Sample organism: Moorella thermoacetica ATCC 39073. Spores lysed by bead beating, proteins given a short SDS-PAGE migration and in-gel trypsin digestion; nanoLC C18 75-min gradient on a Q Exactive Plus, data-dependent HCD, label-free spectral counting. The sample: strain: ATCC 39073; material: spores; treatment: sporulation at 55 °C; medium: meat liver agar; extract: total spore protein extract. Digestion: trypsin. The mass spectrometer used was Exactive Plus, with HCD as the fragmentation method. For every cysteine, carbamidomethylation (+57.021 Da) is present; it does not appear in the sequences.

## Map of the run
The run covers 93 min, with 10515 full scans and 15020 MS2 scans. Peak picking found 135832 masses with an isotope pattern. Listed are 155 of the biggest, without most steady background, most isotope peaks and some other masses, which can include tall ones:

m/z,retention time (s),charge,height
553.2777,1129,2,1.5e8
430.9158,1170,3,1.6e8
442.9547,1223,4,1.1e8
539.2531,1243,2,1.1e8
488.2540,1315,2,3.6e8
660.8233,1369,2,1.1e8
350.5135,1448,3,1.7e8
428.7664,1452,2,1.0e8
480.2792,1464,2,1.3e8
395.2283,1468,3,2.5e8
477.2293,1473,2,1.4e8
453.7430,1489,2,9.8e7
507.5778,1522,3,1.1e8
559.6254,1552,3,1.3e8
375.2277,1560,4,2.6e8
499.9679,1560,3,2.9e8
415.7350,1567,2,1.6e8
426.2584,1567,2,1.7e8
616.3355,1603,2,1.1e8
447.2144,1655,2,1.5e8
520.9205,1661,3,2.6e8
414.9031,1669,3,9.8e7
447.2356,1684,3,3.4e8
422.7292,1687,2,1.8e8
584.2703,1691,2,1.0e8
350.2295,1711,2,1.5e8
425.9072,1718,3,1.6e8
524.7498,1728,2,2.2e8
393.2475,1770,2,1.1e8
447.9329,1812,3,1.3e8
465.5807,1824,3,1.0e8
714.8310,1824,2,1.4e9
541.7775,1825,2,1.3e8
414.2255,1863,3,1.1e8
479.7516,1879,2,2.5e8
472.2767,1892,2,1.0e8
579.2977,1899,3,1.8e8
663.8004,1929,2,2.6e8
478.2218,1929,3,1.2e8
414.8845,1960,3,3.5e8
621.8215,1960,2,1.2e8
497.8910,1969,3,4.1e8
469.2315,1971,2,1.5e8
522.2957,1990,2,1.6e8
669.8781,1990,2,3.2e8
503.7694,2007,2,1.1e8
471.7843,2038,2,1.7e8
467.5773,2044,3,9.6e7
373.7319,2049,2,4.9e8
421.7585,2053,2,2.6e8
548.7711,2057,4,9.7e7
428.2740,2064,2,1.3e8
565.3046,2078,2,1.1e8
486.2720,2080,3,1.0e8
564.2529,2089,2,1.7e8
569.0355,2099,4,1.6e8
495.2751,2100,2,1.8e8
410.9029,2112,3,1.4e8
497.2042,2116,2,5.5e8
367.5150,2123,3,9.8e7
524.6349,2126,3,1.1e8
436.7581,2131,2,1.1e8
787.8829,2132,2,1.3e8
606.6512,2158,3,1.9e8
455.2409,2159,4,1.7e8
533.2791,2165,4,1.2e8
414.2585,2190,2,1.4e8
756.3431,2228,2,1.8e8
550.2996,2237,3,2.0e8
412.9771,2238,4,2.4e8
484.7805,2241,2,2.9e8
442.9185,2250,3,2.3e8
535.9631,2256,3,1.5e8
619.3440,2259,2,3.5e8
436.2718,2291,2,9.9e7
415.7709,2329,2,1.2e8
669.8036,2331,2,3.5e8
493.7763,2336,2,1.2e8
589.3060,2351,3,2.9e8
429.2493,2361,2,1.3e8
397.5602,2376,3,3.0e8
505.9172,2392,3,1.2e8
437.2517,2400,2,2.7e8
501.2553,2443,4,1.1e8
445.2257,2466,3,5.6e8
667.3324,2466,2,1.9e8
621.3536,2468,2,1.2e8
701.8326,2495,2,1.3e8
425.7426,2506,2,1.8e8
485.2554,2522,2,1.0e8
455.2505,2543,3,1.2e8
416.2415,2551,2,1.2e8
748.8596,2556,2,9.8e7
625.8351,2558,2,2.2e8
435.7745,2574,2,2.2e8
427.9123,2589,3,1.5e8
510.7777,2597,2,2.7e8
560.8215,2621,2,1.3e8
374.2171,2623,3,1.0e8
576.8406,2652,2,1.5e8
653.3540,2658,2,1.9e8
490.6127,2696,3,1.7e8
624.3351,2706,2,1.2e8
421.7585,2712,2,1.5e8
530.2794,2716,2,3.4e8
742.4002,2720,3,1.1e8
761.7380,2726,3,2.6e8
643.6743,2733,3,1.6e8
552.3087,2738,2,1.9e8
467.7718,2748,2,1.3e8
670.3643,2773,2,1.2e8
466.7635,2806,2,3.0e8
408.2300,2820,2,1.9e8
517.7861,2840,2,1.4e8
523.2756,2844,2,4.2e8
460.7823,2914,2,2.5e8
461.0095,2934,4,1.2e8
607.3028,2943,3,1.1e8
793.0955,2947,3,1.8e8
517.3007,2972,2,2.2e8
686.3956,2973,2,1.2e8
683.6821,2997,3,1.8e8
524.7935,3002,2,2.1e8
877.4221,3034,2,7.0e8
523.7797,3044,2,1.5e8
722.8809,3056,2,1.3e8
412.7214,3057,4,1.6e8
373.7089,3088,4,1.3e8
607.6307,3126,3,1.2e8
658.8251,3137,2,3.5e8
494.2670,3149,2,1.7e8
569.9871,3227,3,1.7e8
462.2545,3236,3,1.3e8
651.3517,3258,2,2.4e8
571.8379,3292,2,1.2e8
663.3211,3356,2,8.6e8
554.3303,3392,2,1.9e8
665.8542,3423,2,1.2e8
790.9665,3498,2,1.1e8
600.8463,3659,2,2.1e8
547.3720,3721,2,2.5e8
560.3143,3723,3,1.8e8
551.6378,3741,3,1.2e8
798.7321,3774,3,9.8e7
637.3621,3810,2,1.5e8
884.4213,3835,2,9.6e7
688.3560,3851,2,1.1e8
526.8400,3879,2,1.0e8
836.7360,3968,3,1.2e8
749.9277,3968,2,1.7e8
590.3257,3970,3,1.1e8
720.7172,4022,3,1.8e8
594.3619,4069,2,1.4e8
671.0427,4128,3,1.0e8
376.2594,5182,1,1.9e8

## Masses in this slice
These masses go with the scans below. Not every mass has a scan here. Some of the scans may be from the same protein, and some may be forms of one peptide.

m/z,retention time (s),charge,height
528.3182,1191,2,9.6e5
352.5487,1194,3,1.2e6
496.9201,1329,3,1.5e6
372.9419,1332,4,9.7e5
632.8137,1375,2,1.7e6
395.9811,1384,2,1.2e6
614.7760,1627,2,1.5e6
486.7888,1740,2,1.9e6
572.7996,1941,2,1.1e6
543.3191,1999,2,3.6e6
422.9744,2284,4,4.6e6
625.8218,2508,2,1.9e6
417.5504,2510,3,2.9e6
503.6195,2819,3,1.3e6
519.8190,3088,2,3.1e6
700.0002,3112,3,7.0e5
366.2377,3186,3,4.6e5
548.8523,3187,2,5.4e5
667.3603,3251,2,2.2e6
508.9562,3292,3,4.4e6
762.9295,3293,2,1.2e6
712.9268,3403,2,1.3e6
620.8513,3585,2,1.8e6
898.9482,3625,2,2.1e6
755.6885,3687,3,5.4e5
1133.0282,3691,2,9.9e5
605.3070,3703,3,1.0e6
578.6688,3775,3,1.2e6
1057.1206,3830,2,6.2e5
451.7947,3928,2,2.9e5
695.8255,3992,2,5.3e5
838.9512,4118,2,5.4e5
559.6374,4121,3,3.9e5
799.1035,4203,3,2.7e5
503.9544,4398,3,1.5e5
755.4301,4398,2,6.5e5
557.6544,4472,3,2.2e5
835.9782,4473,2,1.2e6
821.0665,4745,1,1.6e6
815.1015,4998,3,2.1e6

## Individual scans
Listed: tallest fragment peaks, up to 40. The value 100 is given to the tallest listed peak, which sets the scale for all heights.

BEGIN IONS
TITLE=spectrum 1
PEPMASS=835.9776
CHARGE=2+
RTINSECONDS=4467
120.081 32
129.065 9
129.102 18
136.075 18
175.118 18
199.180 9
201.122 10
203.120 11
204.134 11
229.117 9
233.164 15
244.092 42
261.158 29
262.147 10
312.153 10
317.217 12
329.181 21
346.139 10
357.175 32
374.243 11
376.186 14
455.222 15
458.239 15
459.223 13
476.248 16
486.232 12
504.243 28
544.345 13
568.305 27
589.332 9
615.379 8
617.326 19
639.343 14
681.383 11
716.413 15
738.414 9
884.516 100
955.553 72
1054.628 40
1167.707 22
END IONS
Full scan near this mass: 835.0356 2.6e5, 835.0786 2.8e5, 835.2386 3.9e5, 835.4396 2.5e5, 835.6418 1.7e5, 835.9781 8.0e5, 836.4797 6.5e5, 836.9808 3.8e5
Sequences that fit:
1. GADLFLVAPATANILGK	0.99
From: Coenzyme A biosynthesis bifunctional protein CoaBC (coaBC, Q2RK29)
Ion assignments: {"120.081": "immonium F", "129.065": "b2", "129.102": "y1-H2O", "201.122": "DL-CO internal", "204.134": "y2", "229.117": "DL internal", "233.164": "LF-CO internal", "244.092": "b3", "261.158": "LF internal", "317.217": "y3", "329.181": "a4", "357.175": "b4", "374.243": "LFL internal", "376.186": "DLF internal", "455.222": "PATAN internal", "476.248": "a5", "486.232": "b5-H2O", "504.243": "b5", "544.345": "y5", "568.305": "PATANI internal", "589.332": "a6", "615.379": "y6", "617.326": "b6", "884.516": "y9", "955.553": "y10", "1054.628": "y11", "1167.707": "y12"}

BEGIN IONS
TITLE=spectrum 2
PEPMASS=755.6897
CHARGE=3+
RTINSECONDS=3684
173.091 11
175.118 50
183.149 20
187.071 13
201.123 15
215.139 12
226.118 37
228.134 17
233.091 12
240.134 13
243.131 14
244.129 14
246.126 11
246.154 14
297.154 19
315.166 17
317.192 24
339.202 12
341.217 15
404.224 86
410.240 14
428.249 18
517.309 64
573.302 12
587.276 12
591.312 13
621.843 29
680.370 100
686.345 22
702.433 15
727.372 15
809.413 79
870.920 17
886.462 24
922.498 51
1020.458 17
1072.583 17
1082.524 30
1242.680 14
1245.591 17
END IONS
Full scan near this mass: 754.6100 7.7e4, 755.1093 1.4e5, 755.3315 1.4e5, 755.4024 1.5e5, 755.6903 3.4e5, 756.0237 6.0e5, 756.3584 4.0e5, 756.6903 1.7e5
Sequences that fit:
1. AATALYGQDEYCLEYISAAR	0.99
From: 5-methyltetrahydrofolate--homocysteine S-methyltransferase (Moth_2115, Q2RGN2)
Ion assignments: {"173.091": "AT internal", "175.118": "y1", "201.123": "IS internal", "215.139": "LE-CO internal", "226.118": "b3-H2O", "243.131": "LE internal", "244.129": "b3", "246.154": "y2", "297.154": "b4-H2O", "315.166": "b4", "317.192": "y3", "404.224": "y4", "410.240": "b5-H2O", "428.249": "b5", "517.309": "y5", "573.302": "b6-H2O", "591.312": "b6", "680.370": "y6", "809.413": "y7", "922.498": "y8", "1020.458": "b10", "1082.524": "y9", "1245.591": "y10"}

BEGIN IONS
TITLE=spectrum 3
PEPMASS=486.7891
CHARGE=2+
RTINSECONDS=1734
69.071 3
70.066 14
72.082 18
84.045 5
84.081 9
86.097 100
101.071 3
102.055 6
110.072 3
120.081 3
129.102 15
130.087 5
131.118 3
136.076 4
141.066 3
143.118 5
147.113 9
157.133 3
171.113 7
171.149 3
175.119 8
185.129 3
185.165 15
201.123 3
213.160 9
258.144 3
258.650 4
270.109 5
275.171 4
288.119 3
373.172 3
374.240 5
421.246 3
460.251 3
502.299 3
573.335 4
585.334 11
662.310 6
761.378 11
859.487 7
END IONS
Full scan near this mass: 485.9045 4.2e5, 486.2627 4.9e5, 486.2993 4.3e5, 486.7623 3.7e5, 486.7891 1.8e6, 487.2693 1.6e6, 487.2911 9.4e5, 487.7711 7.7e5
Sequences that fit:
1. IGDTVIVQK	0.99
From: DNA ligase (ligA, Q2RGY0)
Ion assignments: {"72.082": "immonium V", "84.045": "immonium Q-NH3", "84.081": "immonium K-NH3", "86.097": "immonium L/I", "101.071": "immonium Q", "129.102": "y1-H2O", "130.087": "y1-NH3", "143.118": "a2", "147.113": "y1", "171.113": "b2", "185.165": "VI-CO internal", "201.123": "TV internal", "213.160": "VI internal", "258.144": "a3", "275.171": "y2", "373.172": "GDTV internal", "374.240": "y3", "421.246": "y8-H2O++", "859.487": "y8"}

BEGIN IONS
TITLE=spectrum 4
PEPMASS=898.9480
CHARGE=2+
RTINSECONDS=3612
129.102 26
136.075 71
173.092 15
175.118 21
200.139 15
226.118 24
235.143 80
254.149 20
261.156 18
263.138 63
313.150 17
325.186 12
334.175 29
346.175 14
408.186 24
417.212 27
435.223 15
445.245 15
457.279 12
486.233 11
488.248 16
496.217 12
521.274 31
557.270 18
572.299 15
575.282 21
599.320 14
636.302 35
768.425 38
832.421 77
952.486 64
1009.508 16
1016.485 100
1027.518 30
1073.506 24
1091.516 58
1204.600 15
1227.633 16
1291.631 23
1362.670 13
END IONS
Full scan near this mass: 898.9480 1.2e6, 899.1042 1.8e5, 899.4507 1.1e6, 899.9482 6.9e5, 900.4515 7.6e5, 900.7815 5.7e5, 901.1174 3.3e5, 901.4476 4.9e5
Sequences that fit: no reliable match

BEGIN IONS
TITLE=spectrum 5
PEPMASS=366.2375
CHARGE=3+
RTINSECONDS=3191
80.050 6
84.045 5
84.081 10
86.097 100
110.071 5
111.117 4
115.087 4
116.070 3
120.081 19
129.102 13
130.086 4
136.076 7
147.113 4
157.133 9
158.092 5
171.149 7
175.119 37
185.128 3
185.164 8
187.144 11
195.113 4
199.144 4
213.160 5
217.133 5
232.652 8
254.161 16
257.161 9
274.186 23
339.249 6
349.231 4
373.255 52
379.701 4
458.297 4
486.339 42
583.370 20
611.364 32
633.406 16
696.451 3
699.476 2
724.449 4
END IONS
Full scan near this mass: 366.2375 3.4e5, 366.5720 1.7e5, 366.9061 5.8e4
Sequences that fit:
1. RPLPFLVVR	0.99
From: DNA ligase (ligA, Q2RGY0)
Ion assignments: {"86.097": "immonium L/I", "120.081": "immonium F", "158.092": "y1-NH3", "171.149": "VV-CO internal", "175.119": "y1", "185.164": "LV-CO internal", "199.144": "VV internal", "213.160": "LV internal", "232.652": "b4++", "254.161": "b2", "257.161": "y2-NH3", "274.186": "y2", "339.249": "a3", "349.231": "b3-H2O", "373.255": "y3", "486.339": "y4", "583.370": "a5", "611.364": "b5", "633.406": "y5", "696.451": "a6", "724.449": "b6"}

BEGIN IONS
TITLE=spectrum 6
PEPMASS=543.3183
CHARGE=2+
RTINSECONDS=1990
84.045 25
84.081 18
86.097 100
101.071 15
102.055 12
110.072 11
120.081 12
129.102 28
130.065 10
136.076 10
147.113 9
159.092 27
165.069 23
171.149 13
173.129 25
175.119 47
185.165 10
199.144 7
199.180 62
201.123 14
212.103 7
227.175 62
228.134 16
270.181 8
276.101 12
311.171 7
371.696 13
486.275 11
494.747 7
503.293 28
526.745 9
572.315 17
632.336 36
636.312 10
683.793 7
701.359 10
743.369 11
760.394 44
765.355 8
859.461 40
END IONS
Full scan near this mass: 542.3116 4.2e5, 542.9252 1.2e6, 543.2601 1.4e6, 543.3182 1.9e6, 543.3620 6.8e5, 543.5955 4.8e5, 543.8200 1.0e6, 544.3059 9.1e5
Sequences that fit:
1. LLVQEGATVR	0.99
From: Coenzyme A biosynthesis bifunctional protein CoaBC (coaBC, Q2RK29)
Ion assignments: {"84.045": "immonium E-H2O", "86.097": "immonium L/I", "101.071": "immonium Q", "102.055": "immonium E", "173.129": "TV-CO internal", "175.119": "y1", "199.180": "a2", "201.123": "TV internal", "227.175": "b2", "228.134": "VQ internal", "371.696": "y7-H2O++", "503.293": "y5", "632.336": "y6", "743.369": "y7-NH3", "760.394": "y7", "859.461": "y8"}

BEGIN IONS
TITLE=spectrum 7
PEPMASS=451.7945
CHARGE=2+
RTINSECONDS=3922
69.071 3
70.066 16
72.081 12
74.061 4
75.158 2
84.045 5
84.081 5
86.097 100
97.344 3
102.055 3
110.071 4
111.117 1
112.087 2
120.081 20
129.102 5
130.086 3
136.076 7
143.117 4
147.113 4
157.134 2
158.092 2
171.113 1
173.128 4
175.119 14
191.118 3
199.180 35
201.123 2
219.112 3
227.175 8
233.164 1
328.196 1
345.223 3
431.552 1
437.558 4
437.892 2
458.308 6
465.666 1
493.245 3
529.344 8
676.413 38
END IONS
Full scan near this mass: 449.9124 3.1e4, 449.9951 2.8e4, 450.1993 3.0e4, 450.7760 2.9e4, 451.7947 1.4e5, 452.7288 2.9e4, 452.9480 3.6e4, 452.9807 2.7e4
Sequences that fit:
1. LIFALGIR	0.70
2. LLFALGIR	0.30
These differ only by I and L, which have the same mass.
From: DNA ligase (ligA, Q2RGY0)
Ion assignments for the leading candidate: {"86.097": "immonium L/I", "112.087": "immonium R-NH3", "120.081": "immonium F", "143.117": "LG-CO internal", "158.092": "y1-NH3", "171.113": "LG internal", "175.119": "y1", "191.118": "FA-CO internal", "199.180": "a2", "219.112": "FA internal", "227.175": "b2", "328.196": "y3-NH3", "345.223": "y3", "458.308": "y4", "529.344": "y5", "676.413": "y6"}

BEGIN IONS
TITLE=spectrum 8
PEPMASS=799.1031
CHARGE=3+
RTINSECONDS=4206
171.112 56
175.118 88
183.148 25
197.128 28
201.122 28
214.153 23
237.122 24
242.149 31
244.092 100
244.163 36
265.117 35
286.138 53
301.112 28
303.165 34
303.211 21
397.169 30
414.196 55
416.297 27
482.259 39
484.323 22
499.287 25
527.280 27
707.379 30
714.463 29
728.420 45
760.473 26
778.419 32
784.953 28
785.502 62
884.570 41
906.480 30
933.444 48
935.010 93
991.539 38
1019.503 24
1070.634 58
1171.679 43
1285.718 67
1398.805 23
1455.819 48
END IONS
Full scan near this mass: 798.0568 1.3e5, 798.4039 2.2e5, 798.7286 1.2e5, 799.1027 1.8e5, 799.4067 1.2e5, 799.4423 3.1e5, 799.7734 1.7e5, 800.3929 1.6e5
Sequences that fit: not identified

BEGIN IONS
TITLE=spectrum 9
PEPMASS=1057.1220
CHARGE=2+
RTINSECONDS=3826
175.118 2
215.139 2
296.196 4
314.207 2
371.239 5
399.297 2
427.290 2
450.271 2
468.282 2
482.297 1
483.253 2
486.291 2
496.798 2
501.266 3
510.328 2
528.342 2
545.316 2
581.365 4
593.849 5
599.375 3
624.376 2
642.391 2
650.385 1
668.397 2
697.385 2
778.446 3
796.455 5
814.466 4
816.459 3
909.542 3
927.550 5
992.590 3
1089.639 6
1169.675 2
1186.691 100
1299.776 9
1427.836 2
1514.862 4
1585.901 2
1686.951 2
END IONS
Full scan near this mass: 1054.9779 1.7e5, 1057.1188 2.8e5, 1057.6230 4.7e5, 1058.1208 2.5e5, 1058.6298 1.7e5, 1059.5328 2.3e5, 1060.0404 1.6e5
Sequences that fit:
1. VTLITASQLPPPPGVTAVPVR	0.99
From: Coenzyme A biosynthesis bifunctional protein CoaBC (coaBC, Q2RK29)
Ion assignments: {"175.118": "y1", "215.139": "TL internal", "296.196": "b3-H2O", "314.207": "b3", "371.239": "y3", "399.297": "a4", "427.290": "b4", "496.798": "y10++", "510.328": "b5-H2O", "528.342": "b5", "581.365": "b6-H2O", "593.849": "y12++", "599.375": "b6", "624.376": "y6-H2O", "642.391": "y6", "650.385": "y13++", "668.397": "b7-H2O", "796.455": "b8-H2O", "814.466": "b8", "909.542": "b9-H2O", "927.550": "b9", "992.590": "y10", "1089.639": "y11", "1169.675": "y12-NH3", "1186.691": "y12", "1299.776": "y13", "1427.836": "y14", "1514.862": "y15", "1585.901": "y16", "1686.951": "y17"}

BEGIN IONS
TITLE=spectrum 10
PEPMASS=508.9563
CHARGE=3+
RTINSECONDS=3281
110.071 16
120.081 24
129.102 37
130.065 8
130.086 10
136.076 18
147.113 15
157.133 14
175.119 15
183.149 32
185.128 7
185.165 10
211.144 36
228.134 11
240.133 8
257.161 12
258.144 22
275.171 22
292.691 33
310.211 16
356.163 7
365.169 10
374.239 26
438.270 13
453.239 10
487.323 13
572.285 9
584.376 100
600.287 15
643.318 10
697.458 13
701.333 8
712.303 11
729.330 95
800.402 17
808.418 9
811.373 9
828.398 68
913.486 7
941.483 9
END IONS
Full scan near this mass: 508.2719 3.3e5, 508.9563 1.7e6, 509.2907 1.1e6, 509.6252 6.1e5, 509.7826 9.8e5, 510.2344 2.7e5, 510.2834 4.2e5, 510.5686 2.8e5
Sequences that fit:
1. QRWEEVLPLVQK	0.99
From: 5-methyltetrahydrofolate--homocysteine S-methyltransferase (Moth_2115, Q2RGN2)
Ion assignments: {"129.102": "y1-H2O", "130.086": "y1-NH3", "147.113": "y1", "183.149": "LP-CO internal", "211.144": "LP internal", "228.134": "VQ internal", "257.161": "y2-H2O", "258.144": "y2-NH3", "275.171": "y2", "292.691": "y5++", "310.211": "VLP internal", "356.163": "b5-H2O++", "365.169": "b5++", "374.239": "y3", "438.270": "PLVQ internal", "453.239": "b3-H2O", "487.323": "y4", "584.376": "y5", "600.287": "b4", "697.458": "y6", "701.333": "a5", "712.303": "b5-NH3", "729.330": "b5", "800.402": "a6", "811.373": "b6-NH3", "828.398": "b6", "913.486": "a7", "941.483": "b7"}

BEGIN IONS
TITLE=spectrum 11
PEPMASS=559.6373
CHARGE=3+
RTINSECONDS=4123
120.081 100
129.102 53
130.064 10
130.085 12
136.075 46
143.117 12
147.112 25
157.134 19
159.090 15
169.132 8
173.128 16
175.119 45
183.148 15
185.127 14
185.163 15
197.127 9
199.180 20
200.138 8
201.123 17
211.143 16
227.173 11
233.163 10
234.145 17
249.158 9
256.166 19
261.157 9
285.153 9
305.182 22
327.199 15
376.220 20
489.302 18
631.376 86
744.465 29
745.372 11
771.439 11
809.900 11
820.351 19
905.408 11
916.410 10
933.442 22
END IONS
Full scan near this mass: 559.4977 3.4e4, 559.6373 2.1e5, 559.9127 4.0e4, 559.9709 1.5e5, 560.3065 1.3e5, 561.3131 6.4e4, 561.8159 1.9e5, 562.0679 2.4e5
Sequences that fit:
1. FGQQSASNLLAAIAASK	0.99
From: DNA ligase (ligA, Q2RGY0)
Ion assignments: {"120.081": "immonium F", "129.102": "y1-H2O", "130.085": "y1-NH3", "147.112": "y1", "157.134": "LA-CO internal", "185.127": "LA internal", "199.180": "LL-CO internal", "227.173": "LL internal", "234.145": "y2", "256.166": "LAA internal", "305.182": "y3", "376.220": "y4", "489.302": "y5", "631.376": "y7", "744.465": "y8", "820.351": "b8", "916.410": "b9-NH3", "933.442": "b9"}

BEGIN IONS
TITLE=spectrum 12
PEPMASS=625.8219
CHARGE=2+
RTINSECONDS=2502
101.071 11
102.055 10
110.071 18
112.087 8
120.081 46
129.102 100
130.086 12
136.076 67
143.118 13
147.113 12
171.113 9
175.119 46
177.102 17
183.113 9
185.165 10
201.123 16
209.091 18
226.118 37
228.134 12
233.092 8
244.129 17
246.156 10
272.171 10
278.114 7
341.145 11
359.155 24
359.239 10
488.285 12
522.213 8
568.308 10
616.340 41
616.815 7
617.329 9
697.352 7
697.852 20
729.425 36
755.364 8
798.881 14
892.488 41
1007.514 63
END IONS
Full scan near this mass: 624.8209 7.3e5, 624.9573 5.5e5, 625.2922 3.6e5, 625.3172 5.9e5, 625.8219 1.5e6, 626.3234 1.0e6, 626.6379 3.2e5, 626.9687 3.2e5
Sequences that fit:
1. DKDYIQELAR	0.99
From: 5-methyltetrahydrofolate--homocysteine S-methyltransferase (Moth_2115, Q2RGN2)
Ion assignments: {"101.071": "immonium Q", "102.055": "immonium E", "112.087": "immonium R-NH3", "136.076": "immonium Y", "175.119": "y1", "226.118": "b2-H2O", "244.129": "b2", "246.156": "y2", "341.145": "b3-H2O", "359.155": "b3", "359.239": "y3", "488.285": "y4", "568.308": "y9++", "616.340": "y5", "616.815": "prec-H2O++", "729.425": "y6", "892.488": "y7", "1007.514": "y8"}

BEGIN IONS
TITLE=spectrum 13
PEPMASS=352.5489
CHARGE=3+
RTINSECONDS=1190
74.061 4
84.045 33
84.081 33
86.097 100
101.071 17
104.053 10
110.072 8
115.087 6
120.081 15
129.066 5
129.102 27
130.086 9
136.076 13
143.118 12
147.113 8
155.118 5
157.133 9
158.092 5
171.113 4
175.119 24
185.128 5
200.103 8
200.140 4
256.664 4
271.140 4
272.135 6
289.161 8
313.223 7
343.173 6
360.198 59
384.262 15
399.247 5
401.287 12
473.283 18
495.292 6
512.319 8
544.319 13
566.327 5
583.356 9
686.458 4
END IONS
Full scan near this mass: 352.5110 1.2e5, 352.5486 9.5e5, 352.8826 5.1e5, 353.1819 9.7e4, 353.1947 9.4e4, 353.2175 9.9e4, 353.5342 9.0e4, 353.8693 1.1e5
Sequences that fit:
1. KAIAQAIANR	0.99
From: 5-methyltetrahydrofolate--homocysteine S-methyltransferase (Moth_2115, Q2RGN2)
Ion assignments: {"84.045": "immonium Q-NH3", "84.081": "immonium K-NH3", "86.097": "immonium L/I", "101.071": "immonium Q", "157.133": "AI-CO internal", "158.092": "y1-NH3", "175.119": "y1", "185.128": "AI internal", "200.103": "AQ internal", "200.140": "b2", "256.664": "b5++", "271.140": "AQA internal", "272.135": "y2-NH3", "289.161": "y2", "313.223": "b3", "343.173": "y3-NH3", "360.198": "y3", "384.262": "b4", "473.283": "y4", "495.292": "b5-NH3", "512.319": "b5", "544.319": "y5", "566.327": "b6-NH3", "583.356": "b6"}

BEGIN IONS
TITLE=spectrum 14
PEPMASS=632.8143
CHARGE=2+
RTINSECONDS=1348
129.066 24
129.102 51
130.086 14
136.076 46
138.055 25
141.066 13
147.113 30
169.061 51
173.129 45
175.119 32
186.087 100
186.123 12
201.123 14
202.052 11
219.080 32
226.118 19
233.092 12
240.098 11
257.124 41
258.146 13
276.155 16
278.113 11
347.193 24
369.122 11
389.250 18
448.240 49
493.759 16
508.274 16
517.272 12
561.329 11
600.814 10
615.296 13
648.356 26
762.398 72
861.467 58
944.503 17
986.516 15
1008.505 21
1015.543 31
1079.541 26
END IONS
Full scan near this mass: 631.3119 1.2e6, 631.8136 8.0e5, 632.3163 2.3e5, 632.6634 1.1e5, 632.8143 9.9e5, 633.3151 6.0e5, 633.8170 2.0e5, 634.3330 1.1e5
Sequences that fit:
1. GQAM(ox)VNSITAEK	0.99
From: 5-methyltetrahydrofolate--homocysteine S-methyltransferase (Moth_2115, Q2RGN2)
Ion assignments: {"129.102": "y1-H2O", "130.086": "y1-NH3", "147.113": "y1", "169.061": "b2-NH3", "173.129": "SI-CO internal", "186.087": "b2", "201.123": "SI internal", "219.080": "AM(ox) internal", "240.098": "b3-NH3", "257.124": "b3", "258.146": "y2-H2O", "276.155": "y2", "347.193": "y3", "448.240": "y4", "561.329": "y5", "600.814": "prec-CH4SO++", "648.356": "y6", "762.398": "y7", "861.467": "y8", "944.503": "y9-CH4SO", "1008.505": "y9", "1015.543": "y10-CH4SO", "1079.541": "y10"}

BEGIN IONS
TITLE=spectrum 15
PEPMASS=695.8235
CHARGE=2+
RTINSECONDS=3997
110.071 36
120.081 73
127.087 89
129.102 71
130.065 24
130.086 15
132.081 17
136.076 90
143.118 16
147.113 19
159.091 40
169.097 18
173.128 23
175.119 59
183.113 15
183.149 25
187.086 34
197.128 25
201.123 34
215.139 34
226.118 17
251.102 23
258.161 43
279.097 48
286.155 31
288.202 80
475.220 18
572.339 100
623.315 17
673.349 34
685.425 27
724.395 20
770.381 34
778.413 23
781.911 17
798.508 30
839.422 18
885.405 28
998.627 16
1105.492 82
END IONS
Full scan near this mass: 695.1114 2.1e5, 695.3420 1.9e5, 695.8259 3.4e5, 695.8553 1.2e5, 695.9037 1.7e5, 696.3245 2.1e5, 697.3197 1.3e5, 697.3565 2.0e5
Sequences that fit:
1. VWGYDFYGDLR	0.99
From: Stage 0 sporulation protein A homolog (Moth_0827, Q2RK95)
Ion assignments: {"120.081": "immonium F", "136.076": "immonium Y", "159.091": "immonium W", "175.119": "y1", "258.161": "a2", "286.155": "b2", "288.202": "y2", "623.315": "y5", "770.381": "y6", "885.405": "y7", "1105.492": "y9"}
Likely co-fragmented peptide: YDITVILPGTIGK, charge 2, m/z 695.41; its peaks: y1 147.113, b2 279.097, y6 572.339, y7 685.425, y8 798.508, y10 998.627

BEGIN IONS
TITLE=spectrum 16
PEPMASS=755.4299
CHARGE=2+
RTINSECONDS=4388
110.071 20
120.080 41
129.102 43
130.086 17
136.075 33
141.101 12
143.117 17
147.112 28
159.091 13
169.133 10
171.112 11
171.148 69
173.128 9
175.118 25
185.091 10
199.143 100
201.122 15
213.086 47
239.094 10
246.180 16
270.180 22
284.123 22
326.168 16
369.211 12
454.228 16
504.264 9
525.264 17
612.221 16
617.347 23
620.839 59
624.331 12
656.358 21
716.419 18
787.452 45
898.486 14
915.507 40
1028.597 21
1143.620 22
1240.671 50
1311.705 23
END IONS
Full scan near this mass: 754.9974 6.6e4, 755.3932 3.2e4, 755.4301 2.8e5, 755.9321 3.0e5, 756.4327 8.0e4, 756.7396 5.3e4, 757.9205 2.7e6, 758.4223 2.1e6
Sequences that fit:
1. VVAPDIQAVLEEVK	0.99
From: DNA ligase (ligA, Q2RGY0)
Ion assignments: {"129.102": "y1-H2O", "130.086": "y1-NH3", "143.117": "VA-CO internal", "147.112": "y1", "171.112": "VA internal", "171.148": "a2", "185.091": "PD-CO internal", "199.143": "b2", "213.086": "PD internal", "246.180": "y2", "270.180": "b3", "284.123": "APD internal", "326.168": "PDI internal", "454.228": "PDIQ internal", "504.264": "y4", "525.264": "PDIQA internal", "617.347": "y5", "620.839": "y11++", "624.331": "PDIQAV internal", "656.358": "y12++", "716.419": "y6", "787.452": "y7", "898.486": "y8-NH3", "915.507": "y8", "1028.597": "y9", "1143.620": "y10", "1240.671": "y11", "1311.705": "y12"}

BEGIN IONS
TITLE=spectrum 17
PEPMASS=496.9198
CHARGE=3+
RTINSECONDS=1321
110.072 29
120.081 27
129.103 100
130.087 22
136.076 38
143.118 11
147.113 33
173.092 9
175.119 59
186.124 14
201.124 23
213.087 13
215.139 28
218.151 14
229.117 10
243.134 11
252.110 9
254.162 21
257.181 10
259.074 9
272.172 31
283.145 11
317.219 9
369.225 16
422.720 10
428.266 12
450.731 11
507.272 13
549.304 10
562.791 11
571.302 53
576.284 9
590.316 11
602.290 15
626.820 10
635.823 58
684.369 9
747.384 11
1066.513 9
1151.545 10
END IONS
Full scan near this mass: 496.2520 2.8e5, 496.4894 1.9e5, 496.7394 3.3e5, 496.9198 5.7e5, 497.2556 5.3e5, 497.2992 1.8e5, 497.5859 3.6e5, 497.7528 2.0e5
Sequences that fit:
1. ATLHNEDYIREK	0.90
From: DNA ligase (ligA, Q2RGY0)
Ion assignments: {"110.072": "immonium H", "129.103": "y1-H2O", "130.087": "y1-NH3", "136.076": "immonium Y", "147.113": "y1", "173.092": "b2", "602.290": "y9++", "1066.513": "y8"}

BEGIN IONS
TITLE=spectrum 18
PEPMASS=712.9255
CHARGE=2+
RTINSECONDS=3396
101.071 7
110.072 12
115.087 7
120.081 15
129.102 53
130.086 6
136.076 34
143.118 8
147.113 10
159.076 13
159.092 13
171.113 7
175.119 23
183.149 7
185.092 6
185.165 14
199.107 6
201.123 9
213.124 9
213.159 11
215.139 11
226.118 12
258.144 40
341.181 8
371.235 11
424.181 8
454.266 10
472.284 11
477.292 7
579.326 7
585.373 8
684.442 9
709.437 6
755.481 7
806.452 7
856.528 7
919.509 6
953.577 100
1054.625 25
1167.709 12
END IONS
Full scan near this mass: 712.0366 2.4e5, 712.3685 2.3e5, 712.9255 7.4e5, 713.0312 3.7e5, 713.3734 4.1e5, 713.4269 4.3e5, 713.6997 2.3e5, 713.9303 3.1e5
Sequences that fit:
1. TGVLTPTAVLTPVR	0.99
From: DNA ligase (ligA, Q2RGY0)
Ion assignments: {"143.118": "AV-CO internal", "159.076": "b2", "171.113": "AV internal", "175.119": "y1", "185.165": "VL-CO internal", "199.107": "TP internal", "213.159": "VL internal", "215.139": "LT internal", "258.144": "b3", "371.235": "b4", "454.266": "b5-H2O", "472.284": "b5", "477.292": "y9++", "585.373": "y5", "684.442": "y6", "755.481": "y7", "856.528": "y8", "953.577": "b10", "1054.625": "b11", "1167.709": "y11"}

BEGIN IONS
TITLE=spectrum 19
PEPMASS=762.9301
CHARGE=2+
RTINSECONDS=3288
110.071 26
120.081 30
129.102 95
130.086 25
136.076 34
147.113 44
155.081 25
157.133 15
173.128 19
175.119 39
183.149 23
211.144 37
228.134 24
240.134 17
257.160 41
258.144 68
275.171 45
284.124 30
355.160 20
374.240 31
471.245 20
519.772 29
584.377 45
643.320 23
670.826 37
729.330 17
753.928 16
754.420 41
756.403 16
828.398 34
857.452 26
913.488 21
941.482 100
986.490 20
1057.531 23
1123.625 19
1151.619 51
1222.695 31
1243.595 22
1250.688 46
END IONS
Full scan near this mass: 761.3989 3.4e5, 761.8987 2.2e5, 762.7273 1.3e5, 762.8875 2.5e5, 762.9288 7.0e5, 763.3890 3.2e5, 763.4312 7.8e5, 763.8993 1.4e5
Same neutral mass as scan 10, in a different charge state and at about the same time. Recurring here: that scan's b5, b6, b7, y1, y2, y3 and y5.
Sequences that fit:
1. QRWEEVLPLVQK	0.98
From: 5-methyltetrahydrofolate--homocysteine S-methyltransferase (Moth_2115, Q2RGN2)
Ion assignments: {"129.102": "y1-H2O", "130.086": "y1-NH3", "147.113": "y1", "183.149": "LP-CO internal", "211.144": "LP internal", "228.134": "VQ internal", "257.160": "y2-H2O", "258.144": "y2-NH3", "275.171": "y2", "374.240": "y3", "471.245": "b3", "519.772": "b8++", "584.377": "y5", "729.330": "b5", "753.928": "prec-H2O++", "754.420": "prec-NH3++", "828.398": "b6", "913.488": "a7", "941.482": "b7", "1123.625": "a9", "1151.619": "b9", "1222.695": "a10", "1250.688": "b10"}
Likely co-fragmented peptide: LAPGEAETLAAYYR, charge 2, m/z 762.89; its peaks: y1 175.119, y5 643.320, y6 756.403, y7 857.452, y8 986.490, y9 1057.531, y11 1243.595

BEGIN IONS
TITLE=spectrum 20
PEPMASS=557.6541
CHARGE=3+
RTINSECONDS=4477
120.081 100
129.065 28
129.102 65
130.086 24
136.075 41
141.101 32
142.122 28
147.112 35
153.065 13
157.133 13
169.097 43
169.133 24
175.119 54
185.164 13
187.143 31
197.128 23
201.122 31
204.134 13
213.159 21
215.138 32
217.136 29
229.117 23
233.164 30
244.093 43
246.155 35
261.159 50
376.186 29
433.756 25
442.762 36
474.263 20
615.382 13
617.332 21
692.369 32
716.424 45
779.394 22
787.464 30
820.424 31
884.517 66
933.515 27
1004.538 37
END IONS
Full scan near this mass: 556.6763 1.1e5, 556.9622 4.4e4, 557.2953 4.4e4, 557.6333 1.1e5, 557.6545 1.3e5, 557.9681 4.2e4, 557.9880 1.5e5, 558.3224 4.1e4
The same neutral mass as scan 1, at another charge and at about the same time. The peaks in common include scan 1's b2, b3, b6, y2, y6 and y9.
Sequences that fit:
1. GADLFLVAPATANILGK	0.99
From: Coenzyme A biosynthesis bifunctional protein CoaBC (coaBC, Q2RK29)
Ion assignments: {"120.081": "immonium F", "129.065": "b2", "129.102": "y1-H2O", "130.086": "y1-NH3", "147.112": "y1", "204.134": "y2", "244.093": "b3", "376.186": "DLF internal", "433.756": "y9-H2O++", "442.762": "y9++", "615.382": "y6", "617.332": "b6", "716.424": "y7", "787.464": "y8", "884.517": "y9"}

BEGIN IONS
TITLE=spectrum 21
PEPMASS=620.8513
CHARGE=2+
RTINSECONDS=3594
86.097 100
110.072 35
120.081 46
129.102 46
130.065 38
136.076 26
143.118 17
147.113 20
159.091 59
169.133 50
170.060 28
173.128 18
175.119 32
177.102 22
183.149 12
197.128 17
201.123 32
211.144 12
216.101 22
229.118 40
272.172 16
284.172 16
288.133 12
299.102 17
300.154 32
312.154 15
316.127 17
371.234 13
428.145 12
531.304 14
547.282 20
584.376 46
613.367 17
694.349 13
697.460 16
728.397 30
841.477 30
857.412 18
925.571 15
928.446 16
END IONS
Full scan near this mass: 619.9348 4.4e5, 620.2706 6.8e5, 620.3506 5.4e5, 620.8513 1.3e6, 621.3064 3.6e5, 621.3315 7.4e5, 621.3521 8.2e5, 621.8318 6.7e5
Against scan 10, the neutral mass is about 284.16 Da lighter. Shared peaks include that scan's y1, y5 and y6. Moved by the same mass: that scan's b4 to 316.127 (b2 here).
Sequences that fit:
1. WEEVLPLVQK	0.90
From: 5-methyltetrahydrofolate--homocysteine S-methyltransferase (Moth_2115, Q2RGN2)
Ion assignments: {"86.097": "immonium L/I", "129.102": "y1-H2O", "147.113": "y1", "159.091": "immonium W", "288.133": "a2", "316.127": "b2", "584.376": "y5", "697.460": "y6", "925.571": "y8"}

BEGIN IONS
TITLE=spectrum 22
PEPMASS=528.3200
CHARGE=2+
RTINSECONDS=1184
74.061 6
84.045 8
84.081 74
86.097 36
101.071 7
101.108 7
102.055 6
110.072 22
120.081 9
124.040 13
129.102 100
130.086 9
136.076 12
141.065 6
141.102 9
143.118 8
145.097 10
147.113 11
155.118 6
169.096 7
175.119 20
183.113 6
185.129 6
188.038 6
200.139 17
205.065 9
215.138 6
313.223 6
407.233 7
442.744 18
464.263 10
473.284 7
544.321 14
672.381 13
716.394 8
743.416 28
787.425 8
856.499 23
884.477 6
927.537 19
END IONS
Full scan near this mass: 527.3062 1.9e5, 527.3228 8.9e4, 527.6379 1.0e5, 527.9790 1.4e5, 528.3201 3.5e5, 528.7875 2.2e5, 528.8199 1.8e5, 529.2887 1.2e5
Same neutral mass as scan 13, in a different charge state and at about the same time. Shared peaks include that scan's b2, b3, y1, y4 and y5.
Sequences that fit:
1. KAIAQAIANR	0.99
From: 5-methyltetrahydrofolate--homocysteine S-methyltransferase (Moth_2115, Q2RGN2)
Ion assignments: {"84.045": "immonium Q-NH3", "84.081": "immonium K-NH3", "86.097": "immonium L/I", "101.071": "immonium Q", "101.108": "a1", "175.119": "y1", "183.113": "b2-NH3", "200.139": "b2", "313.223": "b3", "473.284": "y4", "544.321": "y5", "672.381": "y6", "743.416": "y7", "856.499": "y8", "927.537": "y9"}

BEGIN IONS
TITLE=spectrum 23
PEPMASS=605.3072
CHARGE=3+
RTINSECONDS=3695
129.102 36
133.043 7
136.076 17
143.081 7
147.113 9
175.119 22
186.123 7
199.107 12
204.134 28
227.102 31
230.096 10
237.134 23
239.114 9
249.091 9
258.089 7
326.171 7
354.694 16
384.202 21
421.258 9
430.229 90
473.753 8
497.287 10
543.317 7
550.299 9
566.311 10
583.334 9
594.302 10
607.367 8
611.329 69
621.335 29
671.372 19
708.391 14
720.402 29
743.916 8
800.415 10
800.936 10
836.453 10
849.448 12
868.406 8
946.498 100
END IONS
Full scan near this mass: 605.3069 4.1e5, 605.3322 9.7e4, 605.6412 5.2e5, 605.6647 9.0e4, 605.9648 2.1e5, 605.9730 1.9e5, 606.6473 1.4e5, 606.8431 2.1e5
Sequences that fit:
1. VHFLNPCPEVAEVFR	0.50
2. VHFINPCPEVAEVFR	0.50
These differ only by I and L, which have the same mass.
From: Anti-sigma factor antagonist (Moth_0391, Q2RLG4)
Ion assignments for the leading candidate: {"133.043": "immonium C(cam)", "175.119": "y1", "199.107": "PE-CO internal", "227.102": "PE internal", "230.096": "PC-CO internal", "237.134": "b2", "258.089": "PC internal", "326.171": "PEV internal", "354.694": "b6++", "384.202": "b3", "421.258": "y3", "473.753": "y8++", "497.287": "b4", "550.299": "y4", "583.334": "a5", "594.302": "b5-NH3", "611.329": "b5", "621.335": "y5", "720.402": "y6", "849.448": "y7", "868.406": "b7", "946.498": "y8"}

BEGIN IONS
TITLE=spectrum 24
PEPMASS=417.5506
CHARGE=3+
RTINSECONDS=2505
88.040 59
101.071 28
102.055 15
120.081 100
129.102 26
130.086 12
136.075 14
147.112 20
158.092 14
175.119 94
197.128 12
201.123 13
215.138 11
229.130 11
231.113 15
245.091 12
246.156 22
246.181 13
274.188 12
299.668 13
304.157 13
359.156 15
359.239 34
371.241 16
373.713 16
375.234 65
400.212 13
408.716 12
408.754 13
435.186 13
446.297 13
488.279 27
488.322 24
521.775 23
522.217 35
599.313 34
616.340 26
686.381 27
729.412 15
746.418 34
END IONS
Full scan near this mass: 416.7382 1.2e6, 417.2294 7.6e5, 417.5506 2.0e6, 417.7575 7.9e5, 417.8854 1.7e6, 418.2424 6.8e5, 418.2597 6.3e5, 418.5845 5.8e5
Same neutral mass as scan 12, at another charge and at about the same time. The peaks in common include scan 12's b3, y1, y2, y3, y4 and y5.
Sequences that fit:
1. DKDYIQELAR	0.99
From: 5-methyltetrahydrofolate--homocysteine S-methyltransferase (Moth_2115, Q2RGN2)
Ion assignments: {"88.040": "a1", "101.071": "immonium Q", "102.055": "immonium E", "136.075": "immonium Y", "158.092": "y1-NH3", "175.119": "y1", "229.130": "y2-NH3", "246.156": "y2", "299.668": "y5-H2O++", "359.156": "b3", "359.239": "y3", "488.279": "y4", "522.217": "b4", "599.313": "y5-NH3", "616.340": "y5"}

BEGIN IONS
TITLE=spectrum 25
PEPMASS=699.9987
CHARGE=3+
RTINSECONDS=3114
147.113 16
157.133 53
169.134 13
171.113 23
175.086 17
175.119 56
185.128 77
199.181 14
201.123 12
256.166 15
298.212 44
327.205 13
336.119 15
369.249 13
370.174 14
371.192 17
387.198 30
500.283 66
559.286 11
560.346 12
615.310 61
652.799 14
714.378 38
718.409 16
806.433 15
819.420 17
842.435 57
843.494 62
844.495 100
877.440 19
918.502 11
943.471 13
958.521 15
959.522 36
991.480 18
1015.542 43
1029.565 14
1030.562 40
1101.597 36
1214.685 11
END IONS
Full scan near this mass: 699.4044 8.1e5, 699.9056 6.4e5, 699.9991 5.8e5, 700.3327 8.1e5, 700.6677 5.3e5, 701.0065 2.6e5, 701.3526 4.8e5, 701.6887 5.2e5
Sequences that fit: no reliable match

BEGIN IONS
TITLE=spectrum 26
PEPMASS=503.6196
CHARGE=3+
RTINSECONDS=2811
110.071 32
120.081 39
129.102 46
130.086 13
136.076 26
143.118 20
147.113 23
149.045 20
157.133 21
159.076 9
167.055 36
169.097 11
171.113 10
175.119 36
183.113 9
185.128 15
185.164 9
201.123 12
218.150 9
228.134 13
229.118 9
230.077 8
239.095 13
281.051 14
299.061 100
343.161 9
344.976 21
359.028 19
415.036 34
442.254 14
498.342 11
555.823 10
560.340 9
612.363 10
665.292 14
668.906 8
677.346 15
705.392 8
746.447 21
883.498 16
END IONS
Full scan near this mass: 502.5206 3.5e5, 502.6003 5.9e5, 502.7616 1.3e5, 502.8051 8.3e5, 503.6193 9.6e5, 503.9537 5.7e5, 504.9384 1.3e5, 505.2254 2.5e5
Sequences that fit:
1. VNDLALHSVLGATAK	0.90
From: DNA ligase (ligA, Q2RGY0)
Ion assignments: {"110.071": "immonium H", "129.102": "y1-H2O", "130.086": "y1-NH3", "147.113": "y1", "201.123": "y2-NH3", "218.150": "y2", "343.161": "NDL internal", "442.254": "y9++", "560.340": "y6", "705.392": "y14++", "746.447": "y8", "883.498": "y9"}

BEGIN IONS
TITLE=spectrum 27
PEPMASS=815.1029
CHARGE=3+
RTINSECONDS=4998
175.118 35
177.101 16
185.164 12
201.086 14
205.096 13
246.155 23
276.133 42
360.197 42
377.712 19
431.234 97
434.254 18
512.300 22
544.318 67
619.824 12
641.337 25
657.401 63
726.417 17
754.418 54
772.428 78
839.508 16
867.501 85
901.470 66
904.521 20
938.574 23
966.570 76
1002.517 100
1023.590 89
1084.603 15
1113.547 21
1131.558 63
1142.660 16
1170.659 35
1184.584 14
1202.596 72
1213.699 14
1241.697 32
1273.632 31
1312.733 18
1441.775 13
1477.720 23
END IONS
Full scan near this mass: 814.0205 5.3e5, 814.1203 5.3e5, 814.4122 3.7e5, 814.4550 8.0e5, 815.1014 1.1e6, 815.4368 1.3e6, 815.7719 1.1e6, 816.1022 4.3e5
Sequences that fit:
1. VREQQLLVGFAAETEDLLANAR	0.99
From: Coenzyme A biosynthesis bifunctional protein CoaBC (coaBC, Q2RK29)
Ion assignments: {"175.118": "y1", "177.101": "GF-CO internal", "201.086": "AE internal", "205.096": "GF internal", "246.155": "y2", "276.133": "GFA internal", "360.197": "y3", "377.712": "b6++", "431.234": "y4", "434.254": "b7++", "512.300": "b9++", "544.318": "y5", "641.337": "b5", "657.401": "y6", "754.418": "b6", "772.428": "y7", "839.508": "a7", "867.501": "b7", "901.470": "y8", "938.574": "a8", "966.570": "b8", "1002.517": "y9", "1023.590": "b9", "1113.547": "y10-H2O", "1131.558": "y10", "1142.660": "a10", "1170.659": "b10", "1184.584": "y11-H2O", "1202.596": "y11", "1213.699": "a11", "1241.697": "b11", "1273.632": "y12", "1312.733": "b12", "1441.775": "b13", "1477.720": "y14"}

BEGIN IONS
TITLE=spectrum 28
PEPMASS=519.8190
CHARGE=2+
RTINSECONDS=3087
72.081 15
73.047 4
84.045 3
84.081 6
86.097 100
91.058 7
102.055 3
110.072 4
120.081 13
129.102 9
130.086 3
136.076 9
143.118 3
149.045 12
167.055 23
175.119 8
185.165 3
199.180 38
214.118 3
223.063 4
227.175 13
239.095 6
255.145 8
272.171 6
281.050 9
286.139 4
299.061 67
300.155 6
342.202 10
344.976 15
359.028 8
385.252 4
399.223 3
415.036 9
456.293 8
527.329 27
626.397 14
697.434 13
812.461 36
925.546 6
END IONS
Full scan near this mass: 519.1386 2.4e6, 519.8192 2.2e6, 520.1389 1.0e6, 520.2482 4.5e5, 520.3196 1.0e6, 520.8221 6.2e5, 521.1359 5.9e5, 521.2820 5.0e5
Sequences that fit:
1. ILDAVAALPR	0.99
From: Coenzyme A biosynthesis bifunctional protein CoaBC (coaBC, Q2RK29)
Ion assignments: {"72.081": "immonium V", "86.097": "immonium L/I", "175.119": "y1", "199.180": "a2", "227.175": "b2", "255.145": "y2-NH3", "272.171": "y2", "286.139": "DAV internal", "300.155": "LDA internal", "342.202": "b3", "385.252": "y3", "399.223": "LDAV internal", "456.293": "y4", "527.329": "y5", "626.397": "y6", "697.434": "y7", "812.461": "y8", "925.546": "y9"}

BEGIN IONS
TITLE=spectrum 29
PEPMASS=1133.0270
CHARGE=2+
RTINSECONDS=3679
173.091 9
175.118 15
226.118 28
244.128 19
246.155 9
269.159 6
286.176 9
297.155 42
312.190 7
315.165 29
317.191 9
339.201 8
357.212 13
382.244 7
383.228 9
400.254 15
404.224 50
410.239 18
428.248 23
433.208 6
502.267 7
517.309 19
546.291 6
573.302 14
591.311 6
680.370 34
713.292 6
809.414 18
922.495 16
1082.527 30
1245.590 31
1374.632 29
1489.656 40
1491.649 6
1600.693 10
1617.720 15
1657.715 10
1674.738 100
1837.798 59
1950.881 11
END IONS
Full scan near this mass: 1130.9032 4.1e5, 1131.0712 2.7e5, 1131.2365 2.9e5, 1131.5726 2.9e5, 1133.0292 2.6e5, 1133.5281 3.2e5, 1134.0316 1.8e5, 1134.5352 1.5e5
Same neutral mass as scan 2, at another charge and at about the same time. Shared peaks include that scan's y3, y4, y5, y6, y7, y8, y9 and y10.
Sequences that fit:
1. AATALYGQDEYCLEYISAAR	0.99
From: 5-methyltetrahydrofolate--homocysteine S-methyltransferase (Moth_2115, Q2RGN2)
Ion assignments: {"173.091": "AT internal", "175.118": "y1", "226.118": "b3-H2O", "244.128": "b3", "246.155": "y2", "286.176": "TAL internal", "297.155": "b4-H2O", "315.165": "b4", "317.191": "y3", "357.212": "ATAL internal", "400.254": "a5", "404.224": "y4", "410.239": "b5-H2O", "428.248": "b5", "517.309": "y5", "573.302": "b6-H2O", "591.311": "b6", "680.370": "y6", "809.414": "y7", "922.495": "y8", "1082.527": "y9", "1245.590": "y10", "1374.632": "y11", "1489.656": "y12", "1600.693": "y13-NH3", "1617.720": "y13", "1657.715": "y14-NH3", "1674.738": "y14", "1837.798": "y15", "1950.881": "y16"}

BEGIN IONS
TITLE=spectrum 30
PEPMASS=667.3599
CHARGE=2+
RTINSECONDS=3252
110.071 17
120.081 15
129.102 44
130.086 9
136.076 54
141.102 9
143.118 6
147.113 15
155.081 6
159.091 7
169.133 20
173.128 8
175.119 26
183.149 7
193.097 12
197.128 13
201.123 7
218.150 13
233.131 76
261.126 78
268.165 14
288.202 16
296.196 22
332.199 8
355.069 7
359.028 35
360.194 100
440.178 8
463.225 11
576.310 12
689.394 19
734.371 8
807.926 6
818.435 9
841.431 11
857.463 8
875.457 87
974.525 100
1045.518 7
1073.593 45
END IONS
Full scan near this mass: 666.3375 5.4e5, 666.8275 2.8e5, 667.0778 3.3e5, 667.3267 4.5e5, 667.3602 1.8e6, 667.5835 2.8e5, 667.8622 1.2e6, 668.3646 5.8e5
Sequences that fit:
1. M(ox)LVVGELINSSR	0.99
From: 5-methyltetrahydrofolate--homocysteine S-methyltransferase (Moth_2115, Q2RGN2)
Ion assignments: {"175.119": "y1", "197.128": "b2-CH4SO", "233.131": "a2", "261.126": "b2", "296.196": "b3-CH4SO", "332.199": "a3", "360.194": "b3", "463.225": "y4", "576.310": "y5", "689.394": "y6", "818.435": "y7", "875.457": "y8", "974.525": "y9", "1073.593": "y10"}

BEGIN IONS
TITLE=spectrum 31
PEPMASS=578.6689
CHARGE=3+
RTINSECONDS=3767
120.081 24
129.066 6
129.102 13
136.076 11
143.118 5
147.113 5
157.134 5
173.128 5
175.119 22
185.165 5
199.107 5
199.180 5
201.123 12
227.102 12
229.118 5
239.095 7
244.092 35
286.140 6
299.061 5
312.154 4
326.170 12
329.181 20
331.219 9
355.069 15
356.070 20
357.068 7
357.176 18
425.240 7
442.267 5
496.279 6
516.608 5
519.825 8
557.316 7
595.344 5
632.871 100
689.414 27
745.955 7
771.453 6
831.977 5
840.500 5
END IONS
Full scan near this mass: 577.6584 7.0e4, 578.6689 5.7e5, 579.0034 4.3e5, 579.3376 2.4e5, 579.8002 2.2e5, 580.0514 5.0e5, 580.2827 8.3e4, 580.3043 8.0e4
Sequences that fit:
1. AGDIIPEVVAVIPERR	0.70
2. AGDIIPEVVAVLPERR	0.30
These differ only by I and L, which have the same mass.
From: DNA ligase (ligA, Q2RGY0)
Ion assignments for the leading candidate: {"129.066": "b2", "175.119": "y1", "199.107": "PE-CO internal", "201.123": "DI-CO internal", "227.102": "PE internal", "229.118": "DI internal", "244.092": "b3", "286.140": "GDI internal", "326.170": "PEV internal", "329.181": "a4", "331.219": "y2", "357.176": "b4", "425.240": "PEVV internal", "496.279": "PEVVA internal", "519.825": "y9++", "557.316": "y4", "595.344": "PEVVAV internal", "632.871": "y11++", "689.414": "y12++", "745.955": "y13++", "831.977": "y15++", "840.500": "y7"}

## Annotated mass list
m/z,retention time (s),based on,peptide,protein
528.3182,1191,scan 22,KAIAQAIANR,5-methyltetrahydrofolate--homocysteine S-methyltransferase (Q2RGN2)
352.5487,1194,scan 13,KAIAQAIANR,5-methyltetrahydrofolate--homocysteine S-methyltransferase (Q2RGN2)
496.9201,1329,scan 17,ATLHNEDYIREK,ligA
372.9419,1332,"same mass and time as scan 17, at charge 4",ATLHNEDYIREK,ligA
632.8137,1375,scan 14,GQAM(ox)VNSITAEK,5-methyltetrahydrofolate--homocysteine S-methyltransferase (Q2RGN2)
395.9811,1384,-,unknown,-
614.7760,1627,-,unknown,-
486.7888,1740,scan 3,IGDTVIVQK,ligA
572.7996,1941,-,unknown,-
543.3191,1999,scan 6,LLVQEGATVR,coaBC
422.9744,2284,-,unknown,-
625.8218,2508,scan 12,DKDYIQELAR,5-methyltetrahydrofolate--homocysteine S-methyltransferase (Q2RGN2)
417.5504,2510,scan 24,DKDYIQELAR,5-methyltetrahydrofolate--homocysteine S-methyltransferase (Q2RGN2)
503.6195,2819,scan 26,VNDLALHSVLGATAK,ligA
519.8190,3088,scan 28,ILDAVAALPR,coaBC
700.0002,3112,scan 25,unknown,-
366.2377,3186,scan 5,RPLPFLVVR,ligA
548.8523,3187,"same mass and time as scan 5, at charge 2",RPLPFLVVR,ligA
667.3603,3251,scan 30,M(ox)LVVGELINSSR,5-methyltetrahydrofolate--homocysteine S-methyltransferase (Q2RGN2)
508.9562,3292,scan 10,QRWEEVLPLVQK,5-methyltetrahydrofolate--homocysteine S-methyltransferase (Q2RGN2)
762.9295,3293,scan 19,QRWEEVLPLVQK,5-methyltetrahydrofolate--homocysteine S-methyltransferase (Q2RGN2)
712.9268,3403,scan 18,TGVLTPTAVLTPVR,ligA
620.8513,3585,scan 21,WEEVLPLVQK,5-methyltetrahydrofolate--homocysteine S-methyltransferase (Q2RGN2)
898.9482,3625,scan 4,unknown,-
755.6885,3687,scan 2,AATALYGQDEYCLEYISAAR,5-methyltetrahydrofolate--homocysteine S-methyltransferase (Q2RGN2)
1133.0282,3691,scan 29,AATALYGQDEYCLEYISAAR,5-methyltetrahydrofolate--homocysteine S-methyltransferase (Q2RGN2)
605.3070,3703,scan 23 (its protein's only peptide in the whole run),VHFLNPCPEVAEVFR (I or L uncertain),Anti-sigma factor antagonist (Q2RLG4) (rests on one peptide)
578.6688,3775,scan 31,AGDIIPEVVAVIPERR (I or L uncertain),ligA
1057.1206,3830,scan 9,VTLITASQLPPPPGVTAVPVR,coaBC
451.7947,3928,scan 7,LIFALGIR (I or L uncertain),ligA
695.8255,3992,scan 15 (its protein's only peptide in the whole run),VWGYDFYGDLR,Stage 0 sporulation protein A homolog (Q2RK95) (rests on one peptide)
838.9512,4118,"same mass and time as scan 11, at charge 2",FGQQSASNLLAAIAASK,ligA
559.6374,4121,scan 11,FGQQSASNLLAAIAASK,ligA
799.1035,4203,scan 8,unknown,-
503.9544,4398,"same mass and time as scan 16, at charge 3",VVAPDIQAVLEEVK,ligA
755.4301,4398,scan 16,VVAPDIQAVLEEVK,ligA
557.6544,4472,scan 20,GADLFLVAPATANILGK,coaBC
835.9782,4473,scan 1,GADLFLVAPATANILGK,coaBC
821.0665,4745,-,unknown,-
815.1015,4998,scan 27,VREQQLLVGFAAETEDLLANAR,coaBC

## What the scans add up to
- Scans 1, 6, 9, 20, 27 and 28: 5 peptides of Coenzyme A biosynthesis bifunctional protein CoaBC (coaBC, Q2RK29). These scans cover residues 28-37, 82-98, 231-251, 314-335 and 389-398 of its 410 residues.
- Scans 2, 10, 12, 13, 14, 19, 21, 22, 24, 29 and 30: 7 peptides of 5-methyltetrahydrofolate--homocysteine S-methyltransferase (Moth_2115, Q2RGN2). These scans cover residues 1-32, 91-114 and 240-259 of its 265 residues.
- Scans 3, 5, 7, 11, 16, 17, 18, 26 and 31: 9 peptides of DNA ligase (ligA, Q2RGY0). These scans cover residues 161-169, 255-268, 289-303, 332-345, 354-365, 369-393, 486-502 and 509-516 of its 666 residues.